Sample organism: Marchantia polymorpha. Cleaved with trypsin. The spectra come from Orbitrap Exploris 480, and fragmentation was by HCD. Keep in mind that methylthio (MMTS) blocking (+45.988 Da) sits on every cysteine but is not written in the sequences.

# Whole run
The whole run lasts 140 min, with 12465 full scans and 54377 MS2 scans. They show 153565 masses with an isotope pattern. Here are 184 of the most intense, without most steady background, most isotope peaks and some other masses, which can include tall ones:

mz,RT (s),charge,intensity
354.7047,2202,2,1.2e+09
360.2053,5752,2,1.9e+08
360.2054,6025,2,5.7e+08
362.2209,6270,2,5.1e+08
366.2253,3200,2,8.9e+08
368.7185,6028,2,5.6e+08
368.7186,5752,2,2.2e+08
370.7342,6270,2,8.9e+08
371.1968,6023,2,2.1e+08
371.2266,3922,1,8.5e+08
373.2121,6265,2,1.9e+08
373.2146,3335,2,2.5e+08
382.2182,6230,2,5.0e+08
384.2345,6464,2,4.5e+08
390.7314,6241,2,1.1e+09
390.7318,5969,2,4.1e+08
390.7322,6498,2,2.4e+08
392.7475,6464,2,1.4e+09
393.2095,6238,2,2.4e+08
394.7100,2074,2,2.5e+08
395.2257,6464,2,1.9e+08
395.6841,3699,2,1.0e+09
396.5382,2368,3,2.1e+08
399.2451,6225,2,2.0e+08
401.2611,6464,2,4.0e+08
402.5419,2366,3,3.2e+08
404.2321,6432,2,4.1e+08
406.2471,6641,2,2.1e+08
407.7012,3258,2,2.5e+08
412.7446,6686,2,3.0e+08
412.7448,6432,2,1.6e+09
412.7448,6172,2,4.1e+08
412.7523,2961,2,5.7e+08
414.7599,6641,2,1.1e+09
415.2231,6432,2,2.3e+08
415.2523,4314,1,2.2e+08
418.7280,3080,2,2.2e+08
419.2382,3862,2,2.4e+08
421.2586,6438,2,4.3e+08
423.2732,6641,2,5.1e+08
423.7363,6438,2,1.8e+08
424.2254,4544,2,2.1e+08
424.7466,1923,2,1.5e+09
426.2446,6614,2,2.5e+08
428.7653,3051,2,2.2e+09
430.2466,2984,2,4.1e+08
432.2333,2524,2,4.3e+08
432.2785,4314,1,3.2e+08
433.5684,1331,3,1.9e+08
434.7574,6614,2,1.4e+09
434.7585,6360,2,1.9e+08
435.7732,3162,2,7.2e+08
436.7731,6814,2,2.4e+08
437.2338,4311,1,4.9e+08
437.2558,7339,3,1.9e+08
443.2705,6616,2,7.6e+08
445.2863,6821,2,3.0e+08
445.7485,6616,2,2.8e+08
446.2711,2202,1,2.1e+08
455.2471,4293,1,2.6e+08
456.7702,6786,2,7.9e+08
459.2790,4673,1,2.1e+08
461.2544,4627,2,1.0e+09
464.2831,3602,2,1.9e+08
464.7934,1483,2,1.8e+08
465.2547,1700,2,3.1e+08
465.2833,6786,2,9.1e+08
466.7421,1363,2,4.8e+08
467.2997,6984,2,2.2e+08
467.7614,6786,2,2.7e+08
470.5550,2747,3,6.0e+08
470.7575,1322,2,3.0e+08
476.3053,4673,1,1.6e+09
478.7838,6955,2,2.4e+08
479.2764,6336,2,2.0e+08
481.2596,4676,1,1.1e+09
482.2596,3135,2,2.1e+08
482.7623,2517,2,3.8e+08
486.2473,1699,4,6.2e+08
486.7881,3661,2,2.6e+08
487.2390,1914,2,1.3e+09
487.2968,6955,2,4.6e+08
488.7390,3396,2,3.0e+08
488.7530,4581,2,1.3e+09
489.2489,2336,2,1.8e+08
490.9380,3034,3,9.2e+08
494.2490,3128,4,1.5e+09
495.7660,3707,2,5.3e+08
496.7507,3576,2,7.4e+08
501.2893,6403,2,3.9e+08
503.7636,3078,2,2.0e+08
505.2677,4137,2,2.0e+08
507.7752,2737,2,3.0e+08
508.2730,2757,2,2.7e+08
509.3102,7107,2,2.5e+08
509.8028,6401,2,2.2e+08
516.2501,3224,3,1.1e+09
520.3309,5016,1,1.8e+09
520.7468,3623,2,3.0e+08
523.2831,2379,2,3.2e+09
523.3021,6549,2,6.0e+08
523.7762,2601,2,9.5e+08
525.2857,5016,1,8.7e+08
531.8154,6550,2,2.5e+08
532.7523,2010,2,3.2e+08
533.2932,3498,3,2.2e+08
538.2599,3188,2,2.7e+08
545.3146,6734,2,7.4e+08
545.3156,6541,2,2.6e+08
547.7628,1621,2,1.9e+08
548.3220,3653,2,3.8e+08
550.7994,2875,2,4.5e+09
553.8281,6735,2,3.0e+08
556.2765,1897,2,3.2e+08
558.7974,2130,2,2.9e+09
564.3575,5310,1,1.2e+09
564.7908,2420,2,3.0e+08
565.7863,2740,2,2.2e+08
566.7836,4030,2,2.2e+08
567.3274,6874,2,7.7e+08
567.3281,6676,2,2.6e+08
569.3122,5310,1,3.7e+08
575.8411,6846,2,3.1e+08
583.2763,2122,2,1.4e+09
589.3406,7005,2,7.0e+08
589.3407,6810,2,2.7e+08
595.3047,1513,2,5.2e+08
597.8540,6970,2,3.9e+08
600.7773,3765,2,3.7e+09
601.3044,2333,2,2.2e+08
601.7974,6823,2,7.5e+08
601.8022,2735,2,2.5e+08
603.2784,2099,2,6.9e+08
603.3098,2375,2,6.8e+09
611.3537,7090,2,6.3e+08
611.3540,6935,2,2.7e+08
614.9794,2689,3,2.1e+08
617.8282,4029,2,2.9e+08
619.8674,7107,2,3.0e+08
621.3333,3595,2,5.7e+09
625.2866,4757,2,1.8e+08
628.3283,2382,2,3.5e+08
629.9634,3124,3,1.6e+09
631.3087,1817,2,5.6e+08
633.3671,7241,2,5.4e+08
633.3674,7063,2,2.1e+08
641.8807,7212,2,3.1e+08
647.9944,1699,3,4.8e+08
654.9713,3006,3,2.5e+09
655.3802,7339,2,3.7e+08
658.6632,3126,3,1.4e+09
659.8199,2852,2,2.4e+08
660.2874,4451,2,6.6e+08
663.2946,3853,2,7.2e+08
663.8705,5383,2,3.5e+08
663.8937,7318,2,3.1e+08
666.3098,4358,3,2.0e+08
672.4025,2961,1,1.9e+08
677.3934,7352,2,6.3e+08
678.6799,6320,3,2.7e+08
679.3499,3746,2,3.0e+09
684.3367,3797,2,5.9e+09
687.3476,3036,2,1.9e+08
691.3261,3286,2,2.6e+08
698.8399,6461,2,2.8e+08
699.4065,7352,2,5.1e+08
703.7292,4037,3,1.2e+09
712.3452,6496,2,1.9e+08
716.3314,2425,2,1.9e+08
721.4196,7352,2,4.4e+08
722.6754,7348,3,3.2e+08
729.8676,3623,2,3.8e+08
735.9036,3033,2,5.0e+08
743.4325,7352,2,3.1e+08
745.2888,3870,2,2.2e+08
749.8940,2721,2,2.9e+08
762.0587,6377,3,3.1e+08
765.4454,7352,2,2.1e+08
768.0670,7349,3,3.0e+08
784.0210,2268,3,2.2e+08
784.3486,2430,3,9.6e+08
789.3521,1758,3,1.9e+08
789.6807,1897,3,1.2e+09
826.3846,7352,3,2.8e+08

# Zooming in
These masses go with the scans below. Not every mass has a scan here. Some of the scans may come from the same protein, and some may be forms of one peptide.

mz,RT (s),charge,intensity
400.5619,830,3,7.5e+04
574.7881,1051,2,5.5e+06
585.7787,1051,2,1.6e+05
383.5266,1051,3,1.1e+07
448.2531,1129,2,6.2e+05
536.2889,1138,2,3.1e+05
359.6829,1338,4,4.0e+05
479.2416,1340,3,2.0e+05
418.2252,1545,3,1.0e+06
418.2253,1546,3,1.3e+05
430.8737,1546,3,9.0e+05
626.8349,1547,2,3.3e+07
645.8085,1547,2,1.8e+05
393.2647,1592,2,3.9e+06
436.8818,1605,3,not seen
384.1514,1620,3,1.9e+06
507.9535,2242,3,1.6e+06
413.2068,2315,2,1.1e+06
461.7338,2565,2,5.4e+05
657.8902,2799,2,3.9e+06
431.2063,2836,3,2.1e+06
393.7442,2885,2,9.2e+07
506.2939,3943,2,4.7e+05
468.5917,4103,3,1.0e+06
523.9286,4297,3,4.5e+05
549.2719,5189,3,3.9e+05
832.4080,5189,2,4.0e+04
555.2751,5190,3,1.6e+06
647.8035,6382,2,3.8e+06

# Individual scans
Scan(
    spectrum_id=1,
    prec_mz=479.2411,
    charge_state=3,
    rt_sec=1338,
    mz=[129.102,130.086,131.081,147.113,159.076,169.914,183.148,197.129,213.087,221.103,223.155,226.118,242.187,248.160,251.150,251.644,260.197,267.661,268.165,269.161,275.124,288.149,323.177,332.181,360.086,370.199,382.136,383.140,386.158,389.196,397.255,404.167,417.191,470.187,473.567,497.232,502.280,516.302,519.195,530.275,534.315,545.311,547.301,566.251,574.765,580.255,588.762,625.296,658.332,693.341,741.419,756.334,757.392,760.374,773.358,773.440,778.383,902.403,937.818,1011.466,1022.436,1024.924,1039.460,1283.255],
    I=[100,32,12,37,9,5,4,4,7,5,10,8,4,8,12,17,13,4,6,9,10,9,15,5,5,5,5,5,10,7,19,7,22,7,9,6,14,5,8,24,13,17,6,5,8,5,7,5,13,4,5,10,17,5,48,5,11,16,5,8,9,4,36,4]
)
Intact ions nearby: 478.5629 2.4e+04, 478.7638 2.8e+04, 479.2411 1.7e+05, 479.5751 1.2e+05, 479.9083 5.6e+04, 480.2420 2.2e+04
Ion assignments: y(1) +K at 147.113; y(2) +L at 260.197; y(3) +H at 397.255; y(4) +H at 534.315; y(4)^2 at 267.661; y(5)^2 +E at 332.181; y(6) +D at 778.383; b(2) +MR at 288.149; b(3) +E at 417.191; b(4) +L at 530.275; b(5) +Q at 658.332; b(6) +D at 773.358; b(7) +E at 902.403; b(8) +H at 1039.460; b(9)^2 +H at 588.762; y(1)-18 at 129.102; y(1)-17 at 130.086; y(2)-18 at 242.187; y(4)-18 at 516.302; y(5)-18^2 at 323.177; y(6)-18 at 760.374; b(6)-17 at 756.334; b(8)-17 at 1022.436; b(9)-17^2 at 580.255; a(3) at 389.196; a(4) at 502.280; a(8) at 1011.466; precursor-17^3 at 473.567; internal HL-28 at 223.155; internal HL at 251.150; internal HH at 275.124; internal DEH at 382.136; internal EHH-18 at 386.158; internal EHH at 404.167; internal DEHH at 519.195
Candidate: MRELQDEHHLK
Certainty: 99%

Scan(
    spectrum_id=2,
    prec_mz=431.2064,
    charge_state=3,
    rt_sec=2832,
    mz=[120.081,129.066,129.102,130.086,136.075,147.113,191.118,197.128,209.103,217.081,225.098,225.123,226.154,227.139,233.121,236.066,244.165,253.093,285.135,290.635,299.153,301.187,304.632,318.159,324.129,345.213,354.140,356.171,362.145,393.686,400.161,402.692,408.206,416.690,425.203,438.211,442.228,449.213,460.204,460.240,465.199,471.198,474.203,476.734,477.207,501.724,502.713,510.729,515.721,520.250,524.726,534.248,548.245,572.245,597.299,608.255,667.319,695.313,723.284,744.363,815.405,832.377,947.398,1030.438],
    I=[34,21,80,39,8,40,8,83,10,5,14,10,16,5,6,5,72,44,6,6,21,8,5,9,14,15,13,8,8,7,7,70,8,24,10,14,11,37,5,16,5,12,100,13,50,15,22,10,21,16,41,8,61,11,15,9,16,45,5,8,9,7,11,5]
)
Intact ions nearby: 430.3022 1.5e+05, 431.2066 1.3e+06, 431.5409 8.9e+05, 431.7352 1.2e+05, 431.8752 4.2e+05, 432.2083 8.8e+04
Ion assignments: y(1) +K at 147.113; y(2) +P at 244.165; y(3) +T at 345.213; y(4) +D at 460.240; y(5) +H at 597.299; y(5)^2 at 299.153; y(6) +F at 744.363; y(7) +A at 815.405; y(7)^2 at 408.206; y(8)^2 +H at 476.734; y(8)^3 at 318.159; y(9)^2 +D at 534.248; b(2) +(pyro)-QI at 225.123; b(4) +DH at 477.207; b(5) +A at 548.245; b(6) +F at 695.313; b(7) +H at 832.377; b(7)^2 at 416.690; b(8) +D at 947.398; b(8)^2 at 474.203; b(9)^2 +T at 524.726; y(1)-18 at 129.102; y(1)-17 at 130.086; y(2)-18 at 226.154; y(2)-17 at 227.139; y(4)-18 at 442.228; b(8)-18^2 at 465.199; b(9)-18 at 1030.438; b(9)-18^2 at 515.721; a(2) at 197.128; a(4) at 449.213; a(5) at 520.250; a(6) at 667.319; precursor-18^3 at 425.203; internal HA at 209.103; internal DT at 217.081; internal DH-28 at 225.098; internal DH at 253.093; internal FH at 285.135; internal DHA at 324.129; internal HDT at 354.140; internal HAF at 356.171; internal FHD at 400.161; internal DHAF at 471.198; immonium F at 120.081
Candidate: (pyro)-QIDHAFHDTPK
Certainty: 99%

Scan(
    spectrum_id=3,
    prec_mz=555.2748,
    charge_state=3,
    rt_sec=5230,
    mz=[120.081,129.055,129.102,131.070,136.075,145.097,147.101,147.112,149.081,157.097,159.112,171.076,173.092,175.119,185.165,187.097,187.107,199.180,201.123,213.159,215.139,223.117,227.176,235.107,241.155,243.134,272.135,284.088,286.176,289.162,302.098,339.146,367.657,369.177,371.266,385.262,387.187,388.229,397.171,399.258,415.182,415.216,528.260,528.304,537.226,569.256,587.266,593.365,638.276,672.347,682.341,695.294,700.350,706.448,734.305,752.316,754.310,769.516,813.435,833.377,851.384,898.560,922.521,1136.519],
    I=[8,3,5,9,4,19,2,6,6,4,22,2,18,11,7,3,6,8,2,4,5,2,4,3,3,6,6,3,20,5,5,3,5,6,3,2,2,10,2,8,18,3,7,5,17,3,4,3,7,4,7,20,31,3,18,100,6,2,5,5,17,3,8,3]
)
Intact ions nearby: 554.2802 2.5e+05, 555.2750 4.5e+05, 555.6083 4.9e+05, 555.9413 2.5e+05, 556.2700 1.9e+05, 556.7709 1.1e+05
Ion assignments: y(1) +R at 175.119; y(2) +N at 289.162; y(3) +V at 388.229; y(4) +C at 537.226; y(5) +T at 638.276; y(6) +G at 695.294; y(7) +G at 752.316; y(8) +V at 851.384; y(11) +GDI at 1136.519; b(2) +TA at 173.092; b(3) +I at 286.176; b(4) +I at 399.258; b(5) +E at 528.304; b(7) +GD at 700.350; b(8) +I at 813.435; y(2)-17 at 272.135; y(6)-18^2 at 339.146; y(7)-18 at 734.305; y(7)-18^2 at 367.657; y(8)-18 at 833.377; b(7)-18 at 682.341; a(2) at 145.097; a(4) at 371.266; internal VG-28 at 129.102; internal VG at 157.097; internal IV-28 at 185.165; internal II-28 at 199.180; internal IV at 213.159; internal IE-28 at 215.139; internal II at 227.176; internal IE at 243.134; internal EGD-18 at 284.088; internal EGD at 302.098; internal IEGD at 415.182
Candidate: TAIIEGDIVGGTCVNR
Certainty: 99%

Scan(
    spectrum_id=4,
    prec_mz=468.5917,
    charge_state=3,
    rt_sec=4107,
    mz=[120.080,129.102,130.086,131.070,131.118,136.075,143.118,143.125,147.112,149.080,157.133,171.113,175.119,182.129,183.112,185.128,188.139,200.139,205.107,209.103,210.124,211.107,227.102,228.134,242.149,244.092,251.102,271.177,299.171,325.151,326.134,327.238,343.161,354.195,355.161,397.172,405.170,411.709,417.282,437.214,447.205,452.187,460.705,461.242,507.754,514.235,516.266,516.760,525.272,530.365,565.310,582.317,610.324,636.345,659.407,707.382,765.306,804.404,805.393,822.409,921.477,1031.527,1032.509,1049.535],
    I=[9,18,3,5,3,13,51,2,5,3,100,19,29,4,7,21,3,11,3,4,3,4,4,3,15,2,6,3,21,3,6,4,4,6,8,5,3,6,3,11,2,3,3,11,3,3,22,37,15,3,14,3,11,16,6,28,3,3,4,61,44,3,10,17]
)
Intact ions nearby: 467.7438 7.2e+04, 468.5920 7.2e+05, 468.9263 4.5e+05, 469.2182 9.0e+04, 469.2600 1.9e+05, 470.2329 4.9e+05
Ion assignments: y(1) +R at 175.119; y(3) +FD at 437.214; y(4) +K at 565.310; y(5) +A at 636.345; y(6) +A at 707.382; y(6)^2 at 354.195; y(7) +D at 822.409; y(7)^2 at 411.709; y(8) +V at 921.477; y(8)^2 at 461.242; y(9) +Q at 1049.535; y(9)^2 at 525.272; y(11)^2 +GI at 610.324; b(2) +AL at 185.128; b(3) +G at 242.149; y(7)-18 at 804.404; y(9)-18 at 1031.527; y(9)-17 at 1032.509; y(9)-18^2 at 516.266; y(9)-17^2 at 516.760; a(2) at 157.133; internal LG-28 at 143.118; internal LG at 171.113; internal AK at 200.139; internal QV at 228.134; internal AAK at 271.177; internal GIQ at 299.171; internal QVD at 343.161; immonium F at 120.080
Candidate: ALGIQVDAAKFDR
Certainty: 99%

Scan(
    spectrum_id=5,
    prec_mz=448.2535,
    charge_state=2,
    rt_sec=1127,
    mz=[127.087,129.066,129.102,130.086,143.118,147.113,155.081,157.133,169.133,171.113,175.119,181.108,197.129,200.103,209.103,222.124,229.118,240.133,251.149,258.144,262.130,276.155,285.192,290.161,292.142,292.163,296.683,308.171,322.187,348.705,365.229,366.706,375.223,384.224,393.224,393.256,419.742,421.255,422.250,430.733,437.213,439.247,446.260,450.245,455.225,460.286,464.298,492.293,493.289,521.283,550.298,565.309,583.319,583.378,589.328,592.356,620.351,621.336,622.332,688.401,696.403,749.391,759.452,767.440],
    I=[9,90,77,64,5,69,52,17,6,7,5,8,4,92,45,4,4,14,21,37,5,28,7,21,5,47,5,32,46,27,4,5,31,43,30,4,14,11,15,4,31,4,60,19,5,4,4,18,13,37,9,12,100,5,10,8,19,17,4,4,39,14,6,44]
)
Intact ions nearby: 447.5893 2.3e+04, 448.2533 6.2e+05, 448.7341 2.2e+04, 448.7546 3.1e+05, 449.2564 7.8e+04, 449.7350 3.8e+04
Ion assignments: y(1) +K at 147.113; y(2) +E at 276.155; y(3) +V at 375.223; y(4) +A at 446.260; y(5) +H at 583.319; y(5)^2 at 292.163; y(6) +L at 696.403; y(6)^2 at 348.705; y(7) +A at 767.440; y(7)^2 at 384.224; y(8)^2 +A at 419.742; b(2) +GA at 129.066; b(3) +A at 200.103; b(5) +LH at 450.245; b(6) +A at 521.283; b(7) +V at 620.351; b(8) +E at 749.391; y(1)-18 at 129.102; y(1)-17 at 130.086; y(2)-18 at 258.144; y(5)-18 at 565.309; a(5) at 422.250; a(6) at 493.289; a(7) at 592.356; precursor-18^2 at 439.247; internal AV-28 at 143.118; internal AV at 171.113; internal HA-28 at 181.108; internal HA at 209.103; internal VE at 229.118; internal LH at 251.149; internal HAV at 308.171; internal ALH at 322.187; internal AALH at 393.224; internal LHAV at 421.255; internal HAVE at 437.213
Candidate: GAALHAVEK
Certainty: 99%

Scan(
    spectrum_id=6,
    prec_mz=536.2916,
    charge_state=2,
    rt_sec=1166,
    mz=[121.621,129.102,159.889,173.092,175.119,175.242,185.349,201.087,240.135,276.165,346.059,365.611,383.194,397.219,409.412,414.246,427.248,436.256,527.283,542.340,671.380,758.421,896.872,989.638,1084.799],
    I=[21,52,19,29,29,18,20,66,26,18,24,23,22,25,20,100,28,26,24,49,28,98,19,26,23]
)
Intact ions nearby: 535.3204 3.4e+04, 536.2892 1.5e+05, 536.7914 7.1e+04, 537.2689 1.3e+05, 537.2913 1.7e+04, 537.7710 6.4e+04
Ion assignments: y(1) +R at 175.119; y(4) +PAA at 414.246; y(5) +K at 542.340; y(6) +E at 671.380; y(7) +S at 758.421; y(8)^2 +L at 436.256; b(2) +EA at 201.087; y(4)-17 at 397.219; y(8)-18^2 at 427.248; b(4)-18 at 383.194; a(2) at 173.092; precursor-18^2 at 527.283; internal PAA at 240.135
Candidate: EALSEKPAAR
Certainty: 99%

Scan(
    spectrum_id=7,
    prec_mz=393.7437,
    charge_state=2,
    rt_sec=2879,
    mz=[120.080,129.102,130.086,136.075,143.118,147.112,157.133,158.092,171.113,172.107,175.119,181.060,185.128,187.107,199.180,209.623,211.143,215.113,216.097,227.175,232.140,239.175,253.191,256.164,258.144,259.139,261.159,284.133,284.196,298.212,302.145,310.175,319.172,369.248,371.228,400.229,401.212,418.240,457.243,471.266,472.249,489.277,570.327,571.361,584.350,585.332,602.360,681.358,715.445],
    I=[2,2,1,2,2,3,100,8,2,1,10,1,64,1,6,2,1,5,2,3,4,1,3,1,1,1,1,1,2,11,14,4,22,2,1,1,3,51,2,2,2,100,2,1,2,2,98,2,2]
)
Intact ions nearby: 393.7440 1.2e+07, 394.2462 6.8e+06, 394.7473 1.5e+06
Ion assignments: y(1) +R at 175.119; y(2) +G at 232.140; y(3) +S at 319.172; y(4) +V at 418.240; y(4)^2 at 209.623; y(5) +A at 489.277; y(6) +L at 602.360; y(7) +L at 715.445; b(2) +AL at 185.128; b(3) +L at 298.212; b(4) +A at 369.248; y(1)-17 at 158.092; y(2)-17 at 215.113; y(3)-17 at 302.145; y(4)-18 at 400.229; y(4)-17 at 401.212; y(5)-18 at 471.266; y(5)-17 at 472.249; y(6)-18 at 584.350; y(6)-17 at 585.332; a(2) at 157.133; internal AV-28 at 143.118; internal AV at 171.113; internal VS at 187.107; internal LL-28 at 199.180; internal LL at 227.175; internal AVS at 258.144; internal LAV at 284.196; internal LAVS at 371.228
Candidate: ALLAVSGR
Certainty: 99%

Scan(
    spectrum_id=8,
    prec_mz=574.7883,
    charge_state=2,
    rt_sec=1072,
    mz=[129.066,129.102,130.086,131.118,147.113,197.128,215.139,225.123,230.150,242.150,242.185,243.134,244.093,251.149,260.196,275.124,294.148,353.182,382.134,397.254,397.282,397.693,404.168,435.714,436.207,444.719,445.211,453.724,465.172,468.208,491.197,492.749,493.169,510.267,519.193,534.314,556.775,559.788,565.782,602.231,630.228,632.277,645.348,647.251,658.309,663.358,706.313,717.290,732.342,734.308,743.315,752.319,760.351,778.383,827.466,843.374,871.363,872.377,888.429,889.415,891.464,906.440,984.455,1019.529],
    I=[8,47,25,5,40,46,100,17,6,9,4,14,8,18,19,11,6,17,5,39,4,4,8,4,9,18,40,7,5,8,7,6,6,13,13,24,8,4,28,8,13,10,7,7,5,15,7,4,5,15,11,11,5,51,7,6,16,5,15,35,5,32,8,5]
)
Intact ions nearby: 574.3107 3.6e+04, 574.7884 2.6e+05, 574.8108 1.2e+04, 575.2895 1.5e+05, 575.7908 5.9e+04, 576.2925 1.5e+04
Against scan 1, the neutral mass is about 287.14 Da lighter. The peaks in common include scan 1's y(1), y(2), y(3), y(4) and y(6). Shifted by that mass: that scan's b(4) to 243.134 (b(2) here), b(8) to 752.319 (b(6) here).
Ion assignments: y(1) +K at 147.113; y(2) +L at 260.196; y(3) +H at 397.254; y(4) +H at 534.314; y(5) +E at 663.358; y(6) +D at 778.383; y(7) +Q at 906.440; y(7)^2 at 453.724; y(8) +L at 1019.529; y(8)^2 at 510.267; b(2) +EL at 243.134; b(6) at 752.319; y(1)-18 at 129.102; y(1)-17 at 130.086; y(2)-18 at 242.185; y(5)-18 at 645.348; y(7)-18 at 888.429; y(7)-17 at 889.415; y(7)-18^2 at 444.719; y(7)-17^2 at 445.211; b(2)-18 at 225.123; b(3)-18 at 353.182; b(4)-18 at 468.208; b(6)-18 at 734.308; b(7)-18 at 871.363; b(8)-18 at 984.455; a(2) at 215.139; precursor-18^2 at 565.782; internal LQ at 242.150; internal QD at 244.093; internal HL at 251.149; internal HH at 275.124; internal DEH at 382.134; internal EHH at 404.168; internal DEHH at 519.193
Candidate: ELQDEHHLK
Certainty: 99%

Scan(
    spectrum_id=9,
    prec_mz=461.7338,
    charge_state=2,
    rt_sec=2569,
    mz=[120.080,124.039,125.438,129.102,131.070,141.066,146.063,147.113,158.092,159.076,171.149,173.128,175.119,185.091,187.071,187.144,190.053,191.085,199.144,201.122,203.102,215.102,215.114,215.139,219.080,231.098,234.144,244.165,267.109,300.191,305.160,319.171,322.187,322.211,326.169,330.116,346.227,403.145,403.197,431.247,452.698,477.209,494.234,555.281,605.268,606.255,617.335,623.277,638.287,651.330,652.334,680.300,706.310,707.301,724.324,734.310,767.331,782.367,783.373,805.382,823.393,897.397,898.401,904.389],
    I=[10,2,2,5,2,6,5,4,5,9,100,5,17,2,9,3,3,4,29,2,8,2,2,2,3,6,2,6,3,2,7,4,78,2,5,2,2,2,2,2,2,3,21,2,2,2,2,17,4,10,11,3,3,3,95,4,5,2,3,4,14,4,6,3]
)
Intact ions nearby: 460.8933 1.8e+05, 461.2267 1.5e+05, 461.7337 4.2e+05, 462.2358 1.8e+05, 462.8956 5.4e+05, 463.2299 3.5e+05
Ion assignments: y(1) +R at 175.119; y(2) +F at 322.187; y(4) +GD at 494.234; y(5) +E at 623.277; y(6) +T at 724.324; y(7) +V at 823.393; b(2) +VV at 199.144; b(3) +T at 300.191; y(1)-17 at 158.092; y(2)-17 at 305.160; y(4)-17 at 477.209; y(5)-18 at 605.268; y(5)-17 at 606.255; y(6)-18 at 706.310; y(6)-17 at 707.301; y(7)-18 at 805.382; y(7)-18^2 at 403.197; a(2) at 171.149; internal EG-28 at 159.076; internal VT-28 at 173.128; internal EG at 187.071; internal VT at 201.122; internal TE-28 at 203.102; internal TE at 231.098; internal TEGD at 403.145; immonium F at 120.080
Candidate: VVTEGDFR
Certainty: 99%

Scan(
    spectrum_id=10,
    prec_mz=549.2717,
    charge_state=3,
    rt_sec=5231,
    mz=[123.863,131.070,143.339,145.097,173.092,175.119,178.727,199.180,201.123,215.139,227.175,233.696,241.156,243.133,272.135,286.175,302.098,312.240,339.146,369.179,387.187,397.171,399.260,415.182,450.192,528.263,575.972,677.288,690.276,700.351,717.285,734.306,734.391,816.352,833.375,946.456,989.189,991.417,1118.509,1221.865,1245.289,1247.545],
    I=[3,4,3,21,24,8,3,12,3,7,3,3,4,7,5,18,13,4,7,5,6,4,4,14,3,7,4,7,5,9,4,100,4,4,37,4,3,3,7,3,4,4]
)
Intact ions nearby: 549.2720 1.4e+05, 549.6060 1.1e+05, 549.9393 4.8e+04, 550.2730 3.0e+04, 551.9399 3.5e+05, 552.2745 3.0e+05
Relative to scan 3, this peptide measures about 18.01 Da lighter. Shared peaks include scan 3's b(2), b(3), b(4), b(7) and y(1). Moved by the same mass: scan 3's y(6) to 677.288, y(7) to 734.306, y(8) to 833.375, y(11) to 1118.509.
Ion assignments: y(1) +R at 175.119; y(6) at 677.288; y(6)^2 at 339.146; y(7) +G at 734.306; y(8) +V at 833.375; y(9) +I at 946.456; y(11) +GD at 1118.509; y(12) +E at 1247.545; b(2) +TA at 173.092; b(3) +I at 286.175; b(4) +I at 399.260; b(7) +EGD at 700.351; y(2)-17 at 272.135; y(7)-17 at 717.285; y(8)-17 at 816.352; a(2) at 145.097; internal II-28 at 199.180; internal IE-28 at 215.139; internal II at 227.175; internal IE at 243.133; internal EGD at 302.098; internal IEGD at 415.182
Candidate: TAIIEGDIVGGT(-h2o)CVNR
Certainty: 85%

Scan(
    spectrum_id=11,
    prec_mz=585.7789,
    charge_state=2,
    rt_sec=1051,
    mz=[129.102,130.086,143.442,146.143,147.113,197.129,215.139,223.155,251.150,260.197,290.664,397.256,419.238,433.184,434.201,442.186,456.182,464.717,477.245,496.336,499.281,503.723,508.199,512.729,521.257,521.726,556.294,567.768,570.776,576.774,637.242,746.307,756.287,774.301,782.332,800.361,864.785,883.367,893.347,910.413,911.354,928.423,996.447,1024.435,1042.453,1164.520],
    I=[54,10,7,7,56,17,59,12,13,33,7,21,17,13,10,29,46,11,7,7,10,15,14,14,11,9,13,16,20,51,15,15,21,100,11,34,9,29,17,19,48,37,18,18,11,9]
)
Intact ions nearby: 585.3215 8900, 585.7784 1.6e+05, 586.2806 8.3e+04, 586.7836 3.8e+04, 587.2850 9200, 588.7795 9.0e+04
Relative to scan 8, this peptide measures about 21.98 Da heavier. The peaks in common include scan 8's y(1), y(2) and y(3). Moved by the same mass, divided by the ion's charge: that scan's b(6) to 774.301, y(6) to 800.361, y(7) to 928.423, y(7)^2 to 464.717, y(8)^2 to 521.257.
Ion assignments: y(1) +K at 147.113; y(2) +L at 260.197; y(3) +H at 397.256; y(6) +D(na)EH at 800.361; y(7) +Q at 928.423; y(7)^2 at 464.717; y(8)^2 +L at 521.257; b(4) at 508.199; b(5) +E at 637.242; b(6) +H at 774.301; b(7) +H at 911.354; b(7)^2 at 456.182; b(8) +L at 1024.435; b(8)^2 at 512.729; y(1)-18 at 129.102; y(1)-17 at 130.086; y(7)-18 at 910.413; b(6)-18 at 756.287; b(7)-18 at 893.347; b(8)-18^2 at 503.723; a(2) at 215.139; a(6) at 746.307; a(7) at 883.367; a(8) at 996.447; precursor-18^2 at 576.774; internal HL-28 at 223.155; internal HL at 251.150
Candidate: ELQDEHHLK plus a sodium ion in place of a proton (+21.982 Da), site not determined
Certainty: 90%

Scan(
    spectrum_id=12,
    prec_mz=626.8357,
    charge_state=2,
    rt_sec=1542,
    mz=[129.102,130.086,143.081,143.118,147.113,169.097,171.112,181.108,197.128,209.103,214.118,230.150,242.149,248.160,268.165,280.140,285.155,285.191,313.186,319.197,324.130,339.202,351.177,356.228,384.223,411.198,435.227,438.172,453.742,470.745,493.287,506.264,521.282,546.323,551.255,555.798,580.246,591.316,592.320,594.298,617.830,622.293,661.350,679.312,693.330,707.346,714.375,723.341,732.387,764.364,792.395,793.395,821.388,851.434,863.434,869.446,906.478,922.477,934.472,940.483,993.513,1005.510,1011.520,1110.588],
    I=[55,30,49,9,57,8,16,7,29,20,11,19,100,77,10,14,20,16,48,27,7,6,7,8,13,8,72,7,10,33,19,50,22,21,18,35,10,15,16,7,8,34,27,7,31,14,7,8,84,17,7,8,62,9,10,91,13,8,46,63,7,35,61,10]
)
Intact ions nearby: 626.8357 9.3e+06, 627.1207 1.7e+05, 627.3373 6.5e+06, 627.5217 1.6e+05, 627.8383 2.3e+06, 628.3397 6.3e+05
Ion assignments: y(1) +K at 147.113; y(2) +T at 248.160; y(3) +A at 319.197; y(5) +NL at 546.323; y(6) +D at 661.350; y(7) +A at 732.387; y(8) +H at 869.446; y(8)^2 at 435.227; y(9) +A at 940.483; y(9)^2 at 470.745; y(10) +A at 1011.520; y(10)^2 at 506.264; y(11) +V at 1110.588; y(11)^2 at 555.798; y(12)^2 +A at 591.316; b(2) +AA at 143.081; b(3) +V at 242.149; b(4) +A at 313.186; b(5) +A at 384.223; b(6) +H at 521.282; b(7) +A at 592.320; b(8) +D at 707.346; b(9) +N at 821.388; b(9)^2 at 411.198; b(10) +L at 934.472; b(11) +A at 1005.510; y(1)-18 at 129.102; y(1)-17 at 130.086; y(2)-18 at 230.150; y(7)-18 at 714.375; y(8)-18 at 851.434; y(9)-18 at 922.477; y(10)-18 at 993.513; a(4) at 285.191; a(5) at 356.228; a(6) at 493.287; a(9) at 793.395; a(10) at 906.478; precursor-18^2 at 617.830; internal AV-28 at 143.118; internal AV at 171.112; internal AH-28 at 181.108; internal AH at 209.103; internal AAH at 280.140; internal HAD at 324.130; internal AAHA at 351.177; internal HADN at 438.172
Candidate: AAVAAHADNLATK
Certainty: 99%

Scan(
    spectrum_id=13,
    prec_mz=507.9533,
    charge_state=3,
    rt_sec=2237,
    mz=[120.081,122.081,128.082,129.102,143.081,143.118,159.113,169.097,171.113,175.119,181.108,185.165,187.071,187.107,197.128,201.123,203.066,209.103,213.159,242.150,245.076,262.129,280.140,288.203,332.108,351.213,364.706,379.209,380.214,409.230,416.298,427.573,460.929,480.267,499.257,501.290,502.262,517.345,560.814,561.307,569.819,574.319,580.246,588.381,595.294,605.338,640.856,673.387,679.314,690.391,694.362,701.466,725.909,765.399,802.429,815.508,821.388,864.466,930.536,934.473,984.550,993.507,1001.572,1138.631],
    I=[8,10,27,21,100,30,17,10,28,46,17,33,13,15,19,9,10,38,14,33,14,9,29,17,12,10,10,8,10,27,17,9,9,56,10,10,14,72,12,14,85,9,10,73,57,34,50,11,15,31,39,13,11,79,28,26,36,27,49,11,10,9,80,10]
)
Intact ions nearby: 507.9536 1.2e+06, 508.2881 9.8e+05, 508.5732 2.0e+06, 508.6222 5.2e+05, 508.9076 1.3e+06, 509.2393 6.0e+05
Compared with scan 12, the neutral mass is about 269.18 Da heavier. Recurring here: scan 12's b(2), b(3), b(9) and b(10). Moved by the same mass: that scan's y(1) to 416.298 (y(3) here), y(2) to 517.345 (y(4) here), y(3) to 588.381 (y(5) here), y(5) to 815.508 (y(7) here), y(6) to 930.536 (y(8) here).
Ion assignments: y(1) +R at 175.119; y(2) +I at 288.203; y(3) +K at 416.298; y(4) +T at 517.345; y(5) +A at 588.381; y(6) +L at 701.466; y(7) +N at 815.508; y(8) +D at 930.536; y(9) +A at 1001.572; y(9)^2 at 501.290; y(10) +H at 1138.631; y(10)^2 at 569.819; y(11)^2 +A at 605.338; y(12)^2 +A at 640.856; y(12)^3 at 427.573; y(13)^2 +V at 690.391; y(14)^2 +A at 725.909; b(2) +AA at 143.081; b(3) +V at 242.150; b(9) at 821.388; b(10) +L at 934.473; y(9)-17 at 984.550; y(10)-18^2 at 560.814; y(10)-17^2 at 561.307; internal AV-28 at 143.118; internal AV at 171.113; internal AH-28 at 181.108; internal AD at 187.071; internal AH at 209.103; internal AAH at 280.140; internal VAAH at 379.209
Candidate: AAVAAHADNLATKIR
Certainty: 99%
Likely also present: AAADSDEVAVDAPHR (3+, m/z 508.57): y(3) at 409.230; y(4) at 480.267; y(5) at 595.294; y(6) at 694.362; y(7) at 765.399; y(8) at 864.466; y(9) at 993.507

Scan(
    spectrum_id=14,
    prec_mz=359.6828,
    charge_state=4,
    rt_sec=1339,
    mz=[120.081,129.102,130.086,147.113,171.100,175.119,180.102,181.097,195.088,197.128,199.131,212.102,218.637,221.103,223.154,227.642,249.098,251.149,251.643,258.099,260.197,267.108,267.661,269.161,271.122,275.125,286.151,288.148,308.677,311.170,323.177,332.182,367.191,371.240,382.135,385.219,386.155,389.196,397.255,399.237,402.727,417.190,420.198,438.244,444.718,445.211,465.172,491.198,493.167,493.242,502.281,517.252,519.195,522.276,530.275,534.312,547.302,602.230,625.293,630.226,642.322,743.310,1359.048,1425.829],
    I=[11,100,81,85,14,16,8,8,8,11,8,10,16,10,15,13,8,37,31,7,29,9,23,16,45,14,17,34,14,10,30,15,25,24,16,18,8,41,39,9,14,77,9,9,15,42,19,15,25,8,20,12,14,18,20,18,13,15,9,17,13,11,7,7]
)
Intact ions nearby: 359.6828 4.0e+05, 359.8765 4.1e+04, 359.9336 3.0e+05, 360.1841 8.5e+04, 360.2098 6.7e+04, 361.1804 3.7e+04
Same neutral mass as scan 1, in a different charge state and at about the same time. The peaks in common include scan 1's b(3), b(4), y(1), y(2), y(3), y(4), y(4)^2 and y(5)^2.
Ion assignments: y(1) +K at 147.113; y(2) +L at 260.197; y(3) +H at 397.255; y(3)^2 at 199.131; y(4) +H at 534.312; y(4)^2 at 267.661; y(5)^2 +E at 332.182; b(2) +MR at 288.148; b(3) +E at 417.190; b(4) +L at 530.275; y(1)-18 at 129.102; y(1)-17 at 130.086; y(5)-18^2 at 323.177; y(7)-18^2 at 444.718; y(7)-17^2 at 445.211; b(2)-17 at 271.122; a(3) at 389.196; a(4) at 502.281; internal HL-28 at 223.154; internal EH-18 at 249.098; internal HL at 251.149; internal EH at 267.108; internal HH at 275.125; internal RE at 286.151; internal DEH at 382.135; internal REL at 399.237; internal EHHL at 517.252; internal DEHH at 519.195
Candidate: MRELQDEHHLK
Certainty: 99%

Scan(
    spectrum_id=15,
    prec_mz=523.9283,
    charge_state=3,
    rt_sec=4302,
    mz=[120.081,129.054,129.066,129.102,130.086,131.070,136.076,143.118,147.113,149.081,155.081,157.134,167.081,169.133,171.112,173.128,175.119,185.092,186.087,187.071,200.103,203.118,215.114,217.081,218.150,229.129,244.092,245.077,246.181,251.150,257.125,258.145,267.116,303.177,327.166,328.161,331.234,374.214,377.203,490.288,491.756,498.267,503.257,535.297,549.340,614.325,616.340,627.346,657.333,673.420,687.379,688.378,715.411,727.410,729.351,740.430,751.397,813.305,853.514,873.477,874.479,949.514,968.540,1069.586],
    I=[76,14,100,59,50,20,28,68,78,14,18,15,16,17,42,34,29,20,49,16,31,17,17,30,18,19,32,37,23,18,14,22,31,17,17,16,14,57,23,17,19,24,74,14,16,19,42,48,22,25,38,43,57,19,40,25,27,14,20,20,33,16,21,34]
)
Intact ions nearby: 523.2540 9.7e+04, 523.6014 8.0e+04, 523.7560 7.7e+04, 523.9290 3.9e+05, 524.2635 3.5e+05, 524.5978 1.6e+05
Ion assignments: y(1) +K at 147.113; y(3) +TE at 377.203; y(4) +L at 490.288; y(5) +H at 627.346; y(6) +L at 740.430; y(7) +L at 853.514; y(8) +D at 968.540; y(9) +T at 1069.586; y(9)^2 at 535.297; y(11)^2 +DE at 657.333; b(2) +GA at 129.066; b(3) +G at 186.087; b(4) +A at 257.125; y(1)-18 at 129.102; y(1)-17 at 130.086; y(2)-18 at 258.145; a(4) at 229.129; internal AGA at 200.103; internal GAD at 244.092
Candidate: GAGADETDLLHLTEK
Certainty: 99%

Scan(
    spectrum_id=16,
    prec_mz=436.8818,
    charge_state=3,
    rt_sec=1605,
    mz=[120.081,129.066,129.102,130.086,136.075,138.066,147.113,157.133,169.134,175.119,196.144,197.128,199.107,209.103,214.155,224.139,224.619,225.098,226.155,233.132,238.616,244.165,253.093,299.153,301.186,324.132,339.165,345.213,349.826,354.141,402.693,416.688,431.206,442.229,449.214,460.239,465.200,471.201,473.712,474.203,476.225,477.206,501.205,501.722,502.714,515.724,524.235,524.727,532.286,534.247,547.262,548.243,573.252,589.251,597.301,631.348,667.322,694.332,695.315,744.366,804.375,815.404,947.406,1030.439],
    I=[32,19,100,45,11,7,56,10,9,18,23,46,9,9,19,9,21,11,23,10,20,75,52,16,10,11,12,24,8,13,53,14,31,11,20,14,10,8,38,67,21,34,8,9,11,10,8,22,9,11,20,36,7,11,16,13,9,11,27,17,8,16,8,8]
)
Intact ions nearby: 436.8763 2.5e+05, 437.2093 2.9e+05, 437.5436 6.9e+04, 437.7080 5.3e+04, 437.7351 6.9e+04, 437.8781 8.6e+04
Compared with scan 2, this peptide measures about 17.03 Da heavier. Shared peaks include scan 2's y(2), y(3), y(4), y(5), y(5)^2, y(6), y(7) and y(9)^2.
Ion assignments: y(1) +K at 147.113; y(2) +P at 244.165; y(3) +T at 345.213; y(4) +D at 460.239; y(5) +H at 597.301; y(5)^2 at 299.153; y(6) +F at 744.366; y(7) +A at 815.404; y(9)^2 +DH at 534.247; y(1)-18 at 129.102; y(1)-17 at 130.086; y(2)-18 at 226.155; y(4)-18 at 442.229; b(2)-18 at 224.139; b(3)-18 at 339.165; b(4)-18 at 476.225; b(4)-17 at 477.206; b(4)-18^2 at 238.616; b(5)-18 at 547.262; b(5)-17 at 548.243; b(6)-18 at 694.332; b(6)-17 at 695.315; b(7)-17^2 at 416.688; b(8)-17 at 947.406; b(8)-18^2 at 473.712; b(8)-17^2 at 474.203; b(9)-18^2 at 524.235; b(9)-17^2 at 524.727; b(10)-17^2 at 573.252; a(2) at 214.155; precursor-17^3 at 431.206; internal TP at 199.107; internal HA at 209.103; internal DH-28 at 225.098; internal DH at 253.093; internal DHA at 324.132; internal HDT at 354.141; internal DHAF at 471.201; internal FHDT at 501.205; immonium F at 120.081
Candidate: QIDHAFHDTPK
Certainty: 99%

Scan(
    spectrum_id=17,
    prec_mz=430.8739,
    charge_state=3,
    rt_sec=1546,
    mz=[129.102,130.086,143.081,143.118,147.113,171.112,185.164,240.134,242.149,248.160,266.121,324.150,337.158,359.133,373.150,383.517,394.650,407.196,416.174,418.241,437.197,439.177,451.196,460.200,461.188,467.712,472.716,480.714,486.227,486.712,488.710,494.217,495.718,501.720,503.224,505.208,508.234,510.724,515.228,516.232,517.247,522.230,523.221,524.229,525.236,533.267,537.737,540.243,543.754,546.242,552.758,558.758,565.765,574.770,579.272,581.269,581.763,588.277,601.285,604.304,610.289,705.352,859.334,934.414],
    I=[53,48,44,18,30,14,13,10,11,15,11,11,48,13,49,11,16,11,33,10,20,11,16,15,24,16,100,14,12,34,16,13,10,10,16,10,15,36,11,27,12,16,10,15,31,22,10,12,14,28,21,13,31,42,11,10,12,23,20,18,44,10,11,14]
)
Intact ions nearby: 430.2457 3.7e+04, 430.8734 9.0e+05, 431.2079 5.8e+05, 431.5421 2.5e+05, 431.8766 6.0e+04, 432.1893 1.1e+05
Against scan 12, the neutral mass is about 37.94 Da heavier. Shared peaks include scan 12's b(2), b(3), y(1) and y(2). Moved by the same mass, divided by the ion's charge: scan 12's b(9) to 859.334, y(10)^2 to 525.236, y(11)^2 to 574.770, y(12)^2 to 610.289.
Ion assignments: y(1) +K at 147.113; y(2) +T at 248.160; y(10)^2 at 525.236; y(11)^2 +V at 574.770; y(11)^3 at 383.517; y(12)^2 +A at 610.289; y(12)^3 at 407.196; b(2) +AA at 143.081; b(3) +V at 242.149; b(8)^2 at 373.150; b(9) +N at 859.334; b(10)^2 +L at 486.712; b(11)^2 +A at 522.230; y(1)-18 at 129.102; y(1)-17 at 130.086; y(9)-18^2 at 480.714; y(10)-18^2 at 516.232; y(11)-18^2 at 565.765; y(12)-18^2 at 601.285
Candidate: AAVAAHADNLATK with a calcium ion in place of two protons (+37.947 Da); the site is not settled
Certainty: 90%

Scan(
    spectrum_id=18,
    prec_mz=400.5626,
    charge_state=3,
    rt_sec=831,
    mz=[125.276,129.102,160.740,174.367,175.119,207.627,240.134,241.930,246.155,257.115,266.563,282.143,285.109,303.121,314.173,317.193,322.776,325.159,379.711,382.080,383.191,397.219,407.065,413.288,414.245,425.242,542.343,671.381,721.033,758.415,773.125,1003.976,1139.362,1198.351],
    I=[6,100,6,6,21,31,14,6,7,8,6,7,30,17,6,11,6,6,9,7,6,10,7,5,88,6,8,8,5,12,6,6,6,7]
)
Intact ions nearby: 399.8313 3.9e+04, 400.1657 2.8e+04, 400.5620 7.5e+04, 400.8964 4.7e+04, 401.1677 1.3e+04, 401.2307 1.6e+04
Compared with scan 6, this peptide measures about 128.10 Da heavier. The peaks in common include scan 6's y(1), y(4), y(5), y(6) and y(7).
Ion assignments: y(1) +R at 175.119; y(2) +A at 246.155; y(3) +A at 317.193; y(4) +P at 414.245; y(4)^2 at 207.627; y(5) +K at 542.343; y(6) +E at 671.381; y(7) +S at 758.415; y(7)^2 at 379.711; y(4)-17 at 397.219; b(2)-18 at 240.134; b(4)-17 at 425.242; internal EAL at 314.173
Candidate: KEALSEKPAAR
Certainty: 99%

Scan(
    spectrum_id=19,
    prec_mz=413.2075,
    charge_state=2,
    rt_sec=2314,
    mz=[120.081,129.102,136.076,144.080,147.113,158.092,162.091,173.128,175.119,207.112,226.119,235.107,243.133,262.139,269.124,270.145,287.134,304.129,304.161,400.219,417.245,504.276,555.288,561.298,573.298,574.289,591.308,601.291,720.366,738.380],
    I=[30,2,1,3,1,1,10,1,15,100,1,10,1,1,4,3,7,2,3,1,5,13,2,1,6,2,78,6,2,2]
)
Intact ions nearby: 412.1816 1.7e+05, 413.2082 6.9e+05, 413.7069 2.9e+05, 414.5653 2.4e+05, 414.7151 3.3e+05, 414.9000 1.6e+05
Ion assignments: y(1) +R at 175.119; y(2) +E at 304.161; y(3) +I at 417.245; y(4) +S at 504.276; y(5) +S at 591.308; y(6) +F at 738.380; b(2) +SF at 235.107; y(1)-17 at 158.092; y(2)-17 at 287.134; y(3)-17 at 400.219; y(5)-18 at 573.298; y(6)-18 at 720.366; b(3)-18 at 304.129; a(2) at 207.112; internal IE at 243.133; immonium F at 120.081
Candidate: SFSSIER
Certainty: 99%

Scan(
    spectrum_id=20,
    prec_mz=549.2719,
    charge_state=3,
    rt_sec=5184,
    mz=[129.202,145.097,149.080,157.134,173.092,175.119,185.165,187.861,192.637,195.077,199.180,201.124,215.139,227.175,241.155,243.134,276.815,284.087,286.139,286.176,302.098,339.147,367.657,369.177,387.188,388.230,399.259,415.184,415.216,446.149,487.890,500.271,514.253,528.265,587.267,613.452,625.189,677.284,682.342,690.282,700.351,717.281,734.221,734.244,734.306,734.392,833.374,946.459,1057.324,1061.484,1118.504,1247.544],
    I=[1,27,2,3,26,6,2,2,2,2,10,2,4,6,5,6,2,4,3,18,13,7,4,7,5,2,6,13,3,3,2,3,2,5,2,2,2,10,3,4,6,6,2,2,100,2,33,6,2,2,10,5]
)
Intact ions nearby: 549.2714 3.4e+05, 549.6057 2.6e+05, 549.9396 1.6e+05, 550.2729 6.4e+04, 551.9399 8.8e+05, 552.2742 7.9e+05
Same precursor as scan 10. Shared peaks include scan 10's y(1), y(6), y(6)^2, y(7), y(8), y(9), y(11) and y(12).
Ion assignments: y(1) +R at 175.119; y(3) +VN at 388.230; y(6) +GT(-h2o)C at 677.284; y(6)^2 at 339.147; y(7) +G at 734.306; y(7)^2 at 367.657; y(8) +V at 833.374; y(9) +I at 946.459; y(10) +D at 1061.484; y(11) +G at 1118.504; y(12) +E at 1247.544; b(2) +TA at 173.092; b(3) +I at 286.176; b(4) +I at 399.259; b(7) +EGD at 700.351; y(7)-17 at 717.281; b(7)-18 at 682.342; a(2) at 145.097; internal II-28 at 199.180; internal IE-28 at 215.139; internal II at 227.175; internal IE at 243.134; internal EGD-18 at 284.087; internal GDI at 286.139; internal EGD at 302.098; internal IEGD at 415.184; internal T(-h2o)CVN at 446.149
Candidate: TAIIEGDIVGGT(-h2o)CVNR
Certainty: 85%

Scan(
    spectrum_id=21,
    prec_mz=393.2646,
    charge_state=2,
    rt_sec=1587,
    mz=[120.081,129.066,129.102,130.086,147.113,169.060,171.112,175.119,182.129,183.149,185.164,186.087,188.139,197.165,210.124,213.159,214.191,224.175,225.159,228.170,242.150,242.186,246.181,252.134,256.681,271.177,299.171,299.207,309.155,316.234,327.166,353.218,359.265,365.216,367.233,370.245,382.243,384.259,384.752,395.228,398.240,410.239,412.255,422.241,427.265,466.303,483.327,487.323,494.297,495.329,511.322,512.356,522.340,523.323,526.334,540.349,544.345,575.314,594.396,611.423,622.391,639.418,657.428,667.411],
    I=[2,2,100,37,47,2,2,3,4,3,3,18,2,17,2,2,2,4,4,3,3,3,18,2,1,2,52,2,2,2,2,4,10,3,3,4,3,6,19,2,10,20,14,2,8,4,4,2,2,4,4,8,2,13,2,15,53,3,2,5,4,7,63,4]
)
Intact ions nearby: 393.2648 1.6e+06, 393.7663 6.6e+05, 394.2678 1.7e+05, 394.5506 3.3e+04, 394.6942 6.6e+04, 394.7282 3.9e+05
Ion assignments: y(1) +K at 147.113; y(2) +V at 246.181; y(3) +L at 359.265; y(4) +Q at 487.323; y(5) +G at 544.345; y(6) +L at 657.428; b(2) +KL at 242.186; b(3) +G at 299.207; b(4) +Q at 427.265; b(5) +L at 540.349; b(6) +V at 639.418; y(1)-18 at 129.102; y(1)-17 at 130.086; y(2)-18 at 228.170; b(2)-18 at 224.175; b(2)-17 at 225.159; b(4)-17 at 410.239; b(5)-18 at 522.340; b(5)-17 at 523.323; b(6)-17 at 622.391; a(2) at 214.191; a(5) at 512.356; a(6) at 611.423; precursor-18^2 at 384.259; precursor-17^2 at 384.752; internal LG at 171.112; internal LV-28 at 185.164; internal GQ at 186.087; internal LV at 213.159; internal QL at 242.150; internal LGQ at 299.171; internal GQLV at 398.240; internal LGQL at 412.255
Candidate: KLGQLVK
Certainty: 90%

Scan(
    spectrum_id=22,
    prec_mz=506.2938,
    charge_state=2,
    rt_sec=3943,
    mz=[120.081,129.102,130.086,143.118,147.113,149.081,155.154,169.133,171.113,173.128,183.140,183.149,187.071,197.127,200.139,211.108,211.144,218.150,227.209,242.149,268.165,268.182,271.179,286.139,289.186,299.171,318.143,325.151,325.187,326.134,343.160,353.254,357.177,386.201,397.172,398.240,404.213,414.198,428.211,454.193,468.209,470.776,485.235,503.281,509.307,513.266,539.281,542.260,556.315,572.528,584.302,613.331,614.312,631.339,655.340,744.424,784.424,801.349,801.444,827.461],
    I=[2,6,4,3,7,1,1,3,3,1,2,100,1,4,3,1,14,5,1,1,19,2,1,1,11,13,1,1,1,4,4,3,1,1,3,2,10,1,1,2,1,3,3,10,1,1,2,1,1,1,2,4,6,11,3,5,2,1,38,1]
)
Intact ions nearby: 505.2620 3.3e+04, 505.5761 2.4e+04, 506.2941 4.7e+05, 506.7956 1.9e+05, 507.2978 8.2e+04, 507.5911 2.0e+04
Ion assignments: y(1) +K at 147.113; y(2) +A at 218.150; y(3) +A at 289.186; y(4) +D at 404.213; y(5) +V at 503.281; y(6) +Q at 631.339; y(7) +I at 744.424; y(8) +G at 801.444; b(2) +(+26)-AL at 211.144; b(3) +G at 268.165; b(5) +IQ at 509.307; y(1)-18 at 129.102; y(1)-17 at 130.086; y(2)-18 at 200.139; y(4)-18 at 386.201; y(6)-18 at 613.331; y(6)-17 at 614.312; y(8)-17 at 784.424; a(2) at 183.149; internal LG-28 at 143.118; internal LG at 171.113; internal DA at 187.071; internal IQ at 242.149; internal VDA at 286.139; internal GIQ at 299.171; internal QVD at 343.160; internal VDAA at 357.177; internal GIQV at 398.240; internal QVDA at 414.198
Candidate: (+26)-ALGIQVDAAK
Certainty: 70%

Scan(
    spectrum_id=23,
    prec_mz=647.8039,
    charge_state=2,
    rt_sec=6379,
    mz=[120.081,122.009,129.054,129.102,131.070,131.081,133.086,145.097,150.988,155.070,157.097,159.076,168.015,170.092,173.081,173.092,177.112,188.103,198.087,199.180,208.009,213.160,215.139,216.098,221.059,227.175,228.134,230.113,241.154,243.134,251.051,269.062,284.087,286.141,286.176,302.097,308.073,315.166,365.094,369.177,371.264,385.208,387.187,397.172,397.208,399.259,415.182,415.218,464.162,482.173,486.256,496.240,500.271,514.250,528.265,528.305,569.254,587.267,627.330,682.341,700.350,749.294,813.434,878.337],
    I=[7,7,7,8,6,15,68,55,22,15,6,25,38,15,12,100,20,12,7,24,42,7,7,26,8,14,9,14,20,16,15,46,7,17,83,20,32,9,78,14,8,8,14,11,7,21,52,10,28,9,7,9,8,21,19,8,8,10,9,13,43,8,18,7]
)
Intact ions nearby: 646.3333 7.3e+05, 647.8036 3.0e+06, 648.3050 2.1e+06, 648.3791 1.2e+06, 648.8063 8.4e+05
Relative to scan 3, the neutral mass is about 369.21 Da lighter. The peaks in common include scan 3's b(2), b(3), b(4), b(5), b(7) and b(8). Shifted by that mass: that scan's y(4) to 168.015 (y(1) here), y(5) to 269.062 (y(2) here), y(8) to 482.173 (y(5) here).
Ion assignments: y(1) +C at 168.015; y(2) +T at 269.062; y(5) +VGG at 482.173; b(2) +TA at 173.092; b(3) +I at 286.176; b(4) +I at 399.259; b(5) +E at 528.305; b(7) +GD at 700.350; b(8) +I at 813.434; y(2)-18 at 251.051; y(3)-18 at 308.073; y(4)-18 at 365.094; y(5)-18 at 464.162; y(8)-18 at 749.294; y(9)-18 at 878.337; b(7)-18 at 682.341; a(2) at 145.097; a(4) at 371.264; internal VG-28 at 129.102; internal GT-28 at 131.081; internal VG at 157.097; internal GT at 159.076; internal GGT-18 at 198.087; internal II-28 at 199.180; internal IV at 213.160; internal IE-28 at 215.139; internal GGT at 216.098; internal II at 227.175; internal IE at 243.134; internal EGD-18 at 284.087; internal GDI at 286.141; internal EGD at 302.097; internal VGGT at 315.166; internal GDIV at 385.208; internal IEGD at 415.182
Candidate: TAIIEGDIVGGTC
Certainty: 99%

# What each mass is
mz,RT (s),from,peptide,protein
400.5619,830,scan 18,KEALSEKPAAR,Pre-mRNA-splicing factor SLU7 (A0A176VJV7)
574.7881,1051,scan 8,ELQDEHHLK,Dihydrolipoyl dehydrogenase (A0A176VSI1)
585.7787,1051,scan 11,ELQDEHHLK + a sodium ion in place of a proton (+21.982 Da) (site open),Dihydrolipoyl dehydrogenase (A0A176VSI1)
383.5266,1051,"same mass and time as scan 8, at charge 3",ELQDEHHLK,Dihydrolipoyl dehydrogenase (A0A176VSI1)
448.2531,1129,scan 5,GAALHAVEK,Dihydrolipoyl dehydrogenase (A0A176VSI1)
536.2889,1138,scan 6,EALSEKPAAR,Pre-mRNA-splicing factor SLU7 (A0A176VJV7)
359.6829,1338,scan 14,MRELQDEHHLK,Dihydrolipoyl dehydrogenase (A0A176VSI1)
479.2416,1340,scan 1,MRELQDEHHLK,Dihydrolipoyl dehydrogenase (A0A176VSI1)
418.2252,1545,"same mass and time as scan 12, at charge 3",AAVAAHADNLATK,Dihydrolipoyl dehydrogenase (A0A176VSI1)
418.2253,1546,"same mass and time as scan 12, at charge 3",AAVAAHADNLATK,Dihydrolipoyl dehydrogenase (A0A176VSI1)
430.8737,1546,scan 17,AAVAAHADNLATK + a calcium ion in place of two protons (+37.947 Da) (site open),Dihydrolipoyl dehydrogenase (A0A176VSI1)
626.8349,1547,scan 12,AAVAAHADNLATK,Dihydrolipoyl dehydrogenase (A0A176VSI1)
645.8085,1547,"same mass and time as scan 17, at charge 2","AAVAAHADNLATK and a calcium ion in place of two protons (+37.947 Da), position not fixed by the fragments",Dihydrolipoyl dehydrogenase (A0A176VSI1)
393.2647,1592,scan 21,KLGQLVK,-
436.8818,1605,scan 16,QIDHAFHDTPK,Uncharacterized protein (A0A2R6WK22)
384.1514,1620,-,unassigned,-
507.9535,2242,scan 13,AAVAAHADNLATKIR,Dihydrolipoyl dehydrogenase (A0A176VSI1)
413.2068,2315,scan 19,SFSSIER,Uncharacterized protein (A0A2R6WK22)
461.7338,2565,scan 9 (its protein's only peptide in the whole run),VVTEGDFR,Cytochrome P450 (A0A176VT05) (rests on one peptide)
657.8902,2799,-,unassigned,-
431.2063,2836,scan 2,(pyro)-QIDHAFHDTPK,Uncharacterized protein (A0A2R6WK22)
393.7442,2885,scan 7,ALLAVSGR,Dihydrolipoyl dehydrogenase (A0A176VSI1)
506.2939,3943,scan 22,(+26)-ALGIQVDAAK (uncertain),"Dihydrolipoyl dehydrogenase (A0A176VSI1), if the peptide is right"
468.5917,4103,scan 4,ALGIQVDAAKFDR,Dihydrolipoyl dehydrogenase (A0A176VSI1)
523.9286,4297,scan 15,GAGADETDLLHLTEK,Uncharacterized protein (A0A2R6WK22)
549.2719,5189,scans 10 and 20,TAIIEGDIVGGT(-h2o)CVNR,Dihydrolipoyl dehydrogenase (A0A176VSI1)
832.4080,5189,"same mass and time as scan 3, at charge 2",TAIIEGDIVGGTCVNR,Dihydrolipoyl dehydrogenase (A0A176VSI1)
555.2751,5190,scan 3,TAIIEGDIVGGTCVNR,Dihydrolipoyl dehydrogenase (A0A176VSI1)
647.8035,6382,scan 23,TAIIEGDIVGGTC,Dihydrolipoyl dehydrogenase (A0A176VSI1)

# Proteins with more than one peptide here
- Scans 1, 3, 4, 5, 7, 8, 10, 11, 12, 13, 14, 17, 20 and 23: 9 peptides of Dihydrolipoyl dehydrogenase (AXG93_369s1030, A0A176VSI1). These scans cover residues 106-114, 118-133 and 140-186 of its 580 residues. Scan 22 may belong here too.
- Scans 2, 15, 16 and 19: 3 peptides of Uncharacterized protein (MARPO_0082s0032, A0A2R6WK22). These scans cover residues 15-29, 164-174 and 298-304 of its 318 residues.
- Scans 6 and 18: 2 peptides of Pre-mRNA-splicing factor SLU7 (AXG93_154s1060, A0A176VJV7). These scans cover residues 524-534 of its 610 residues.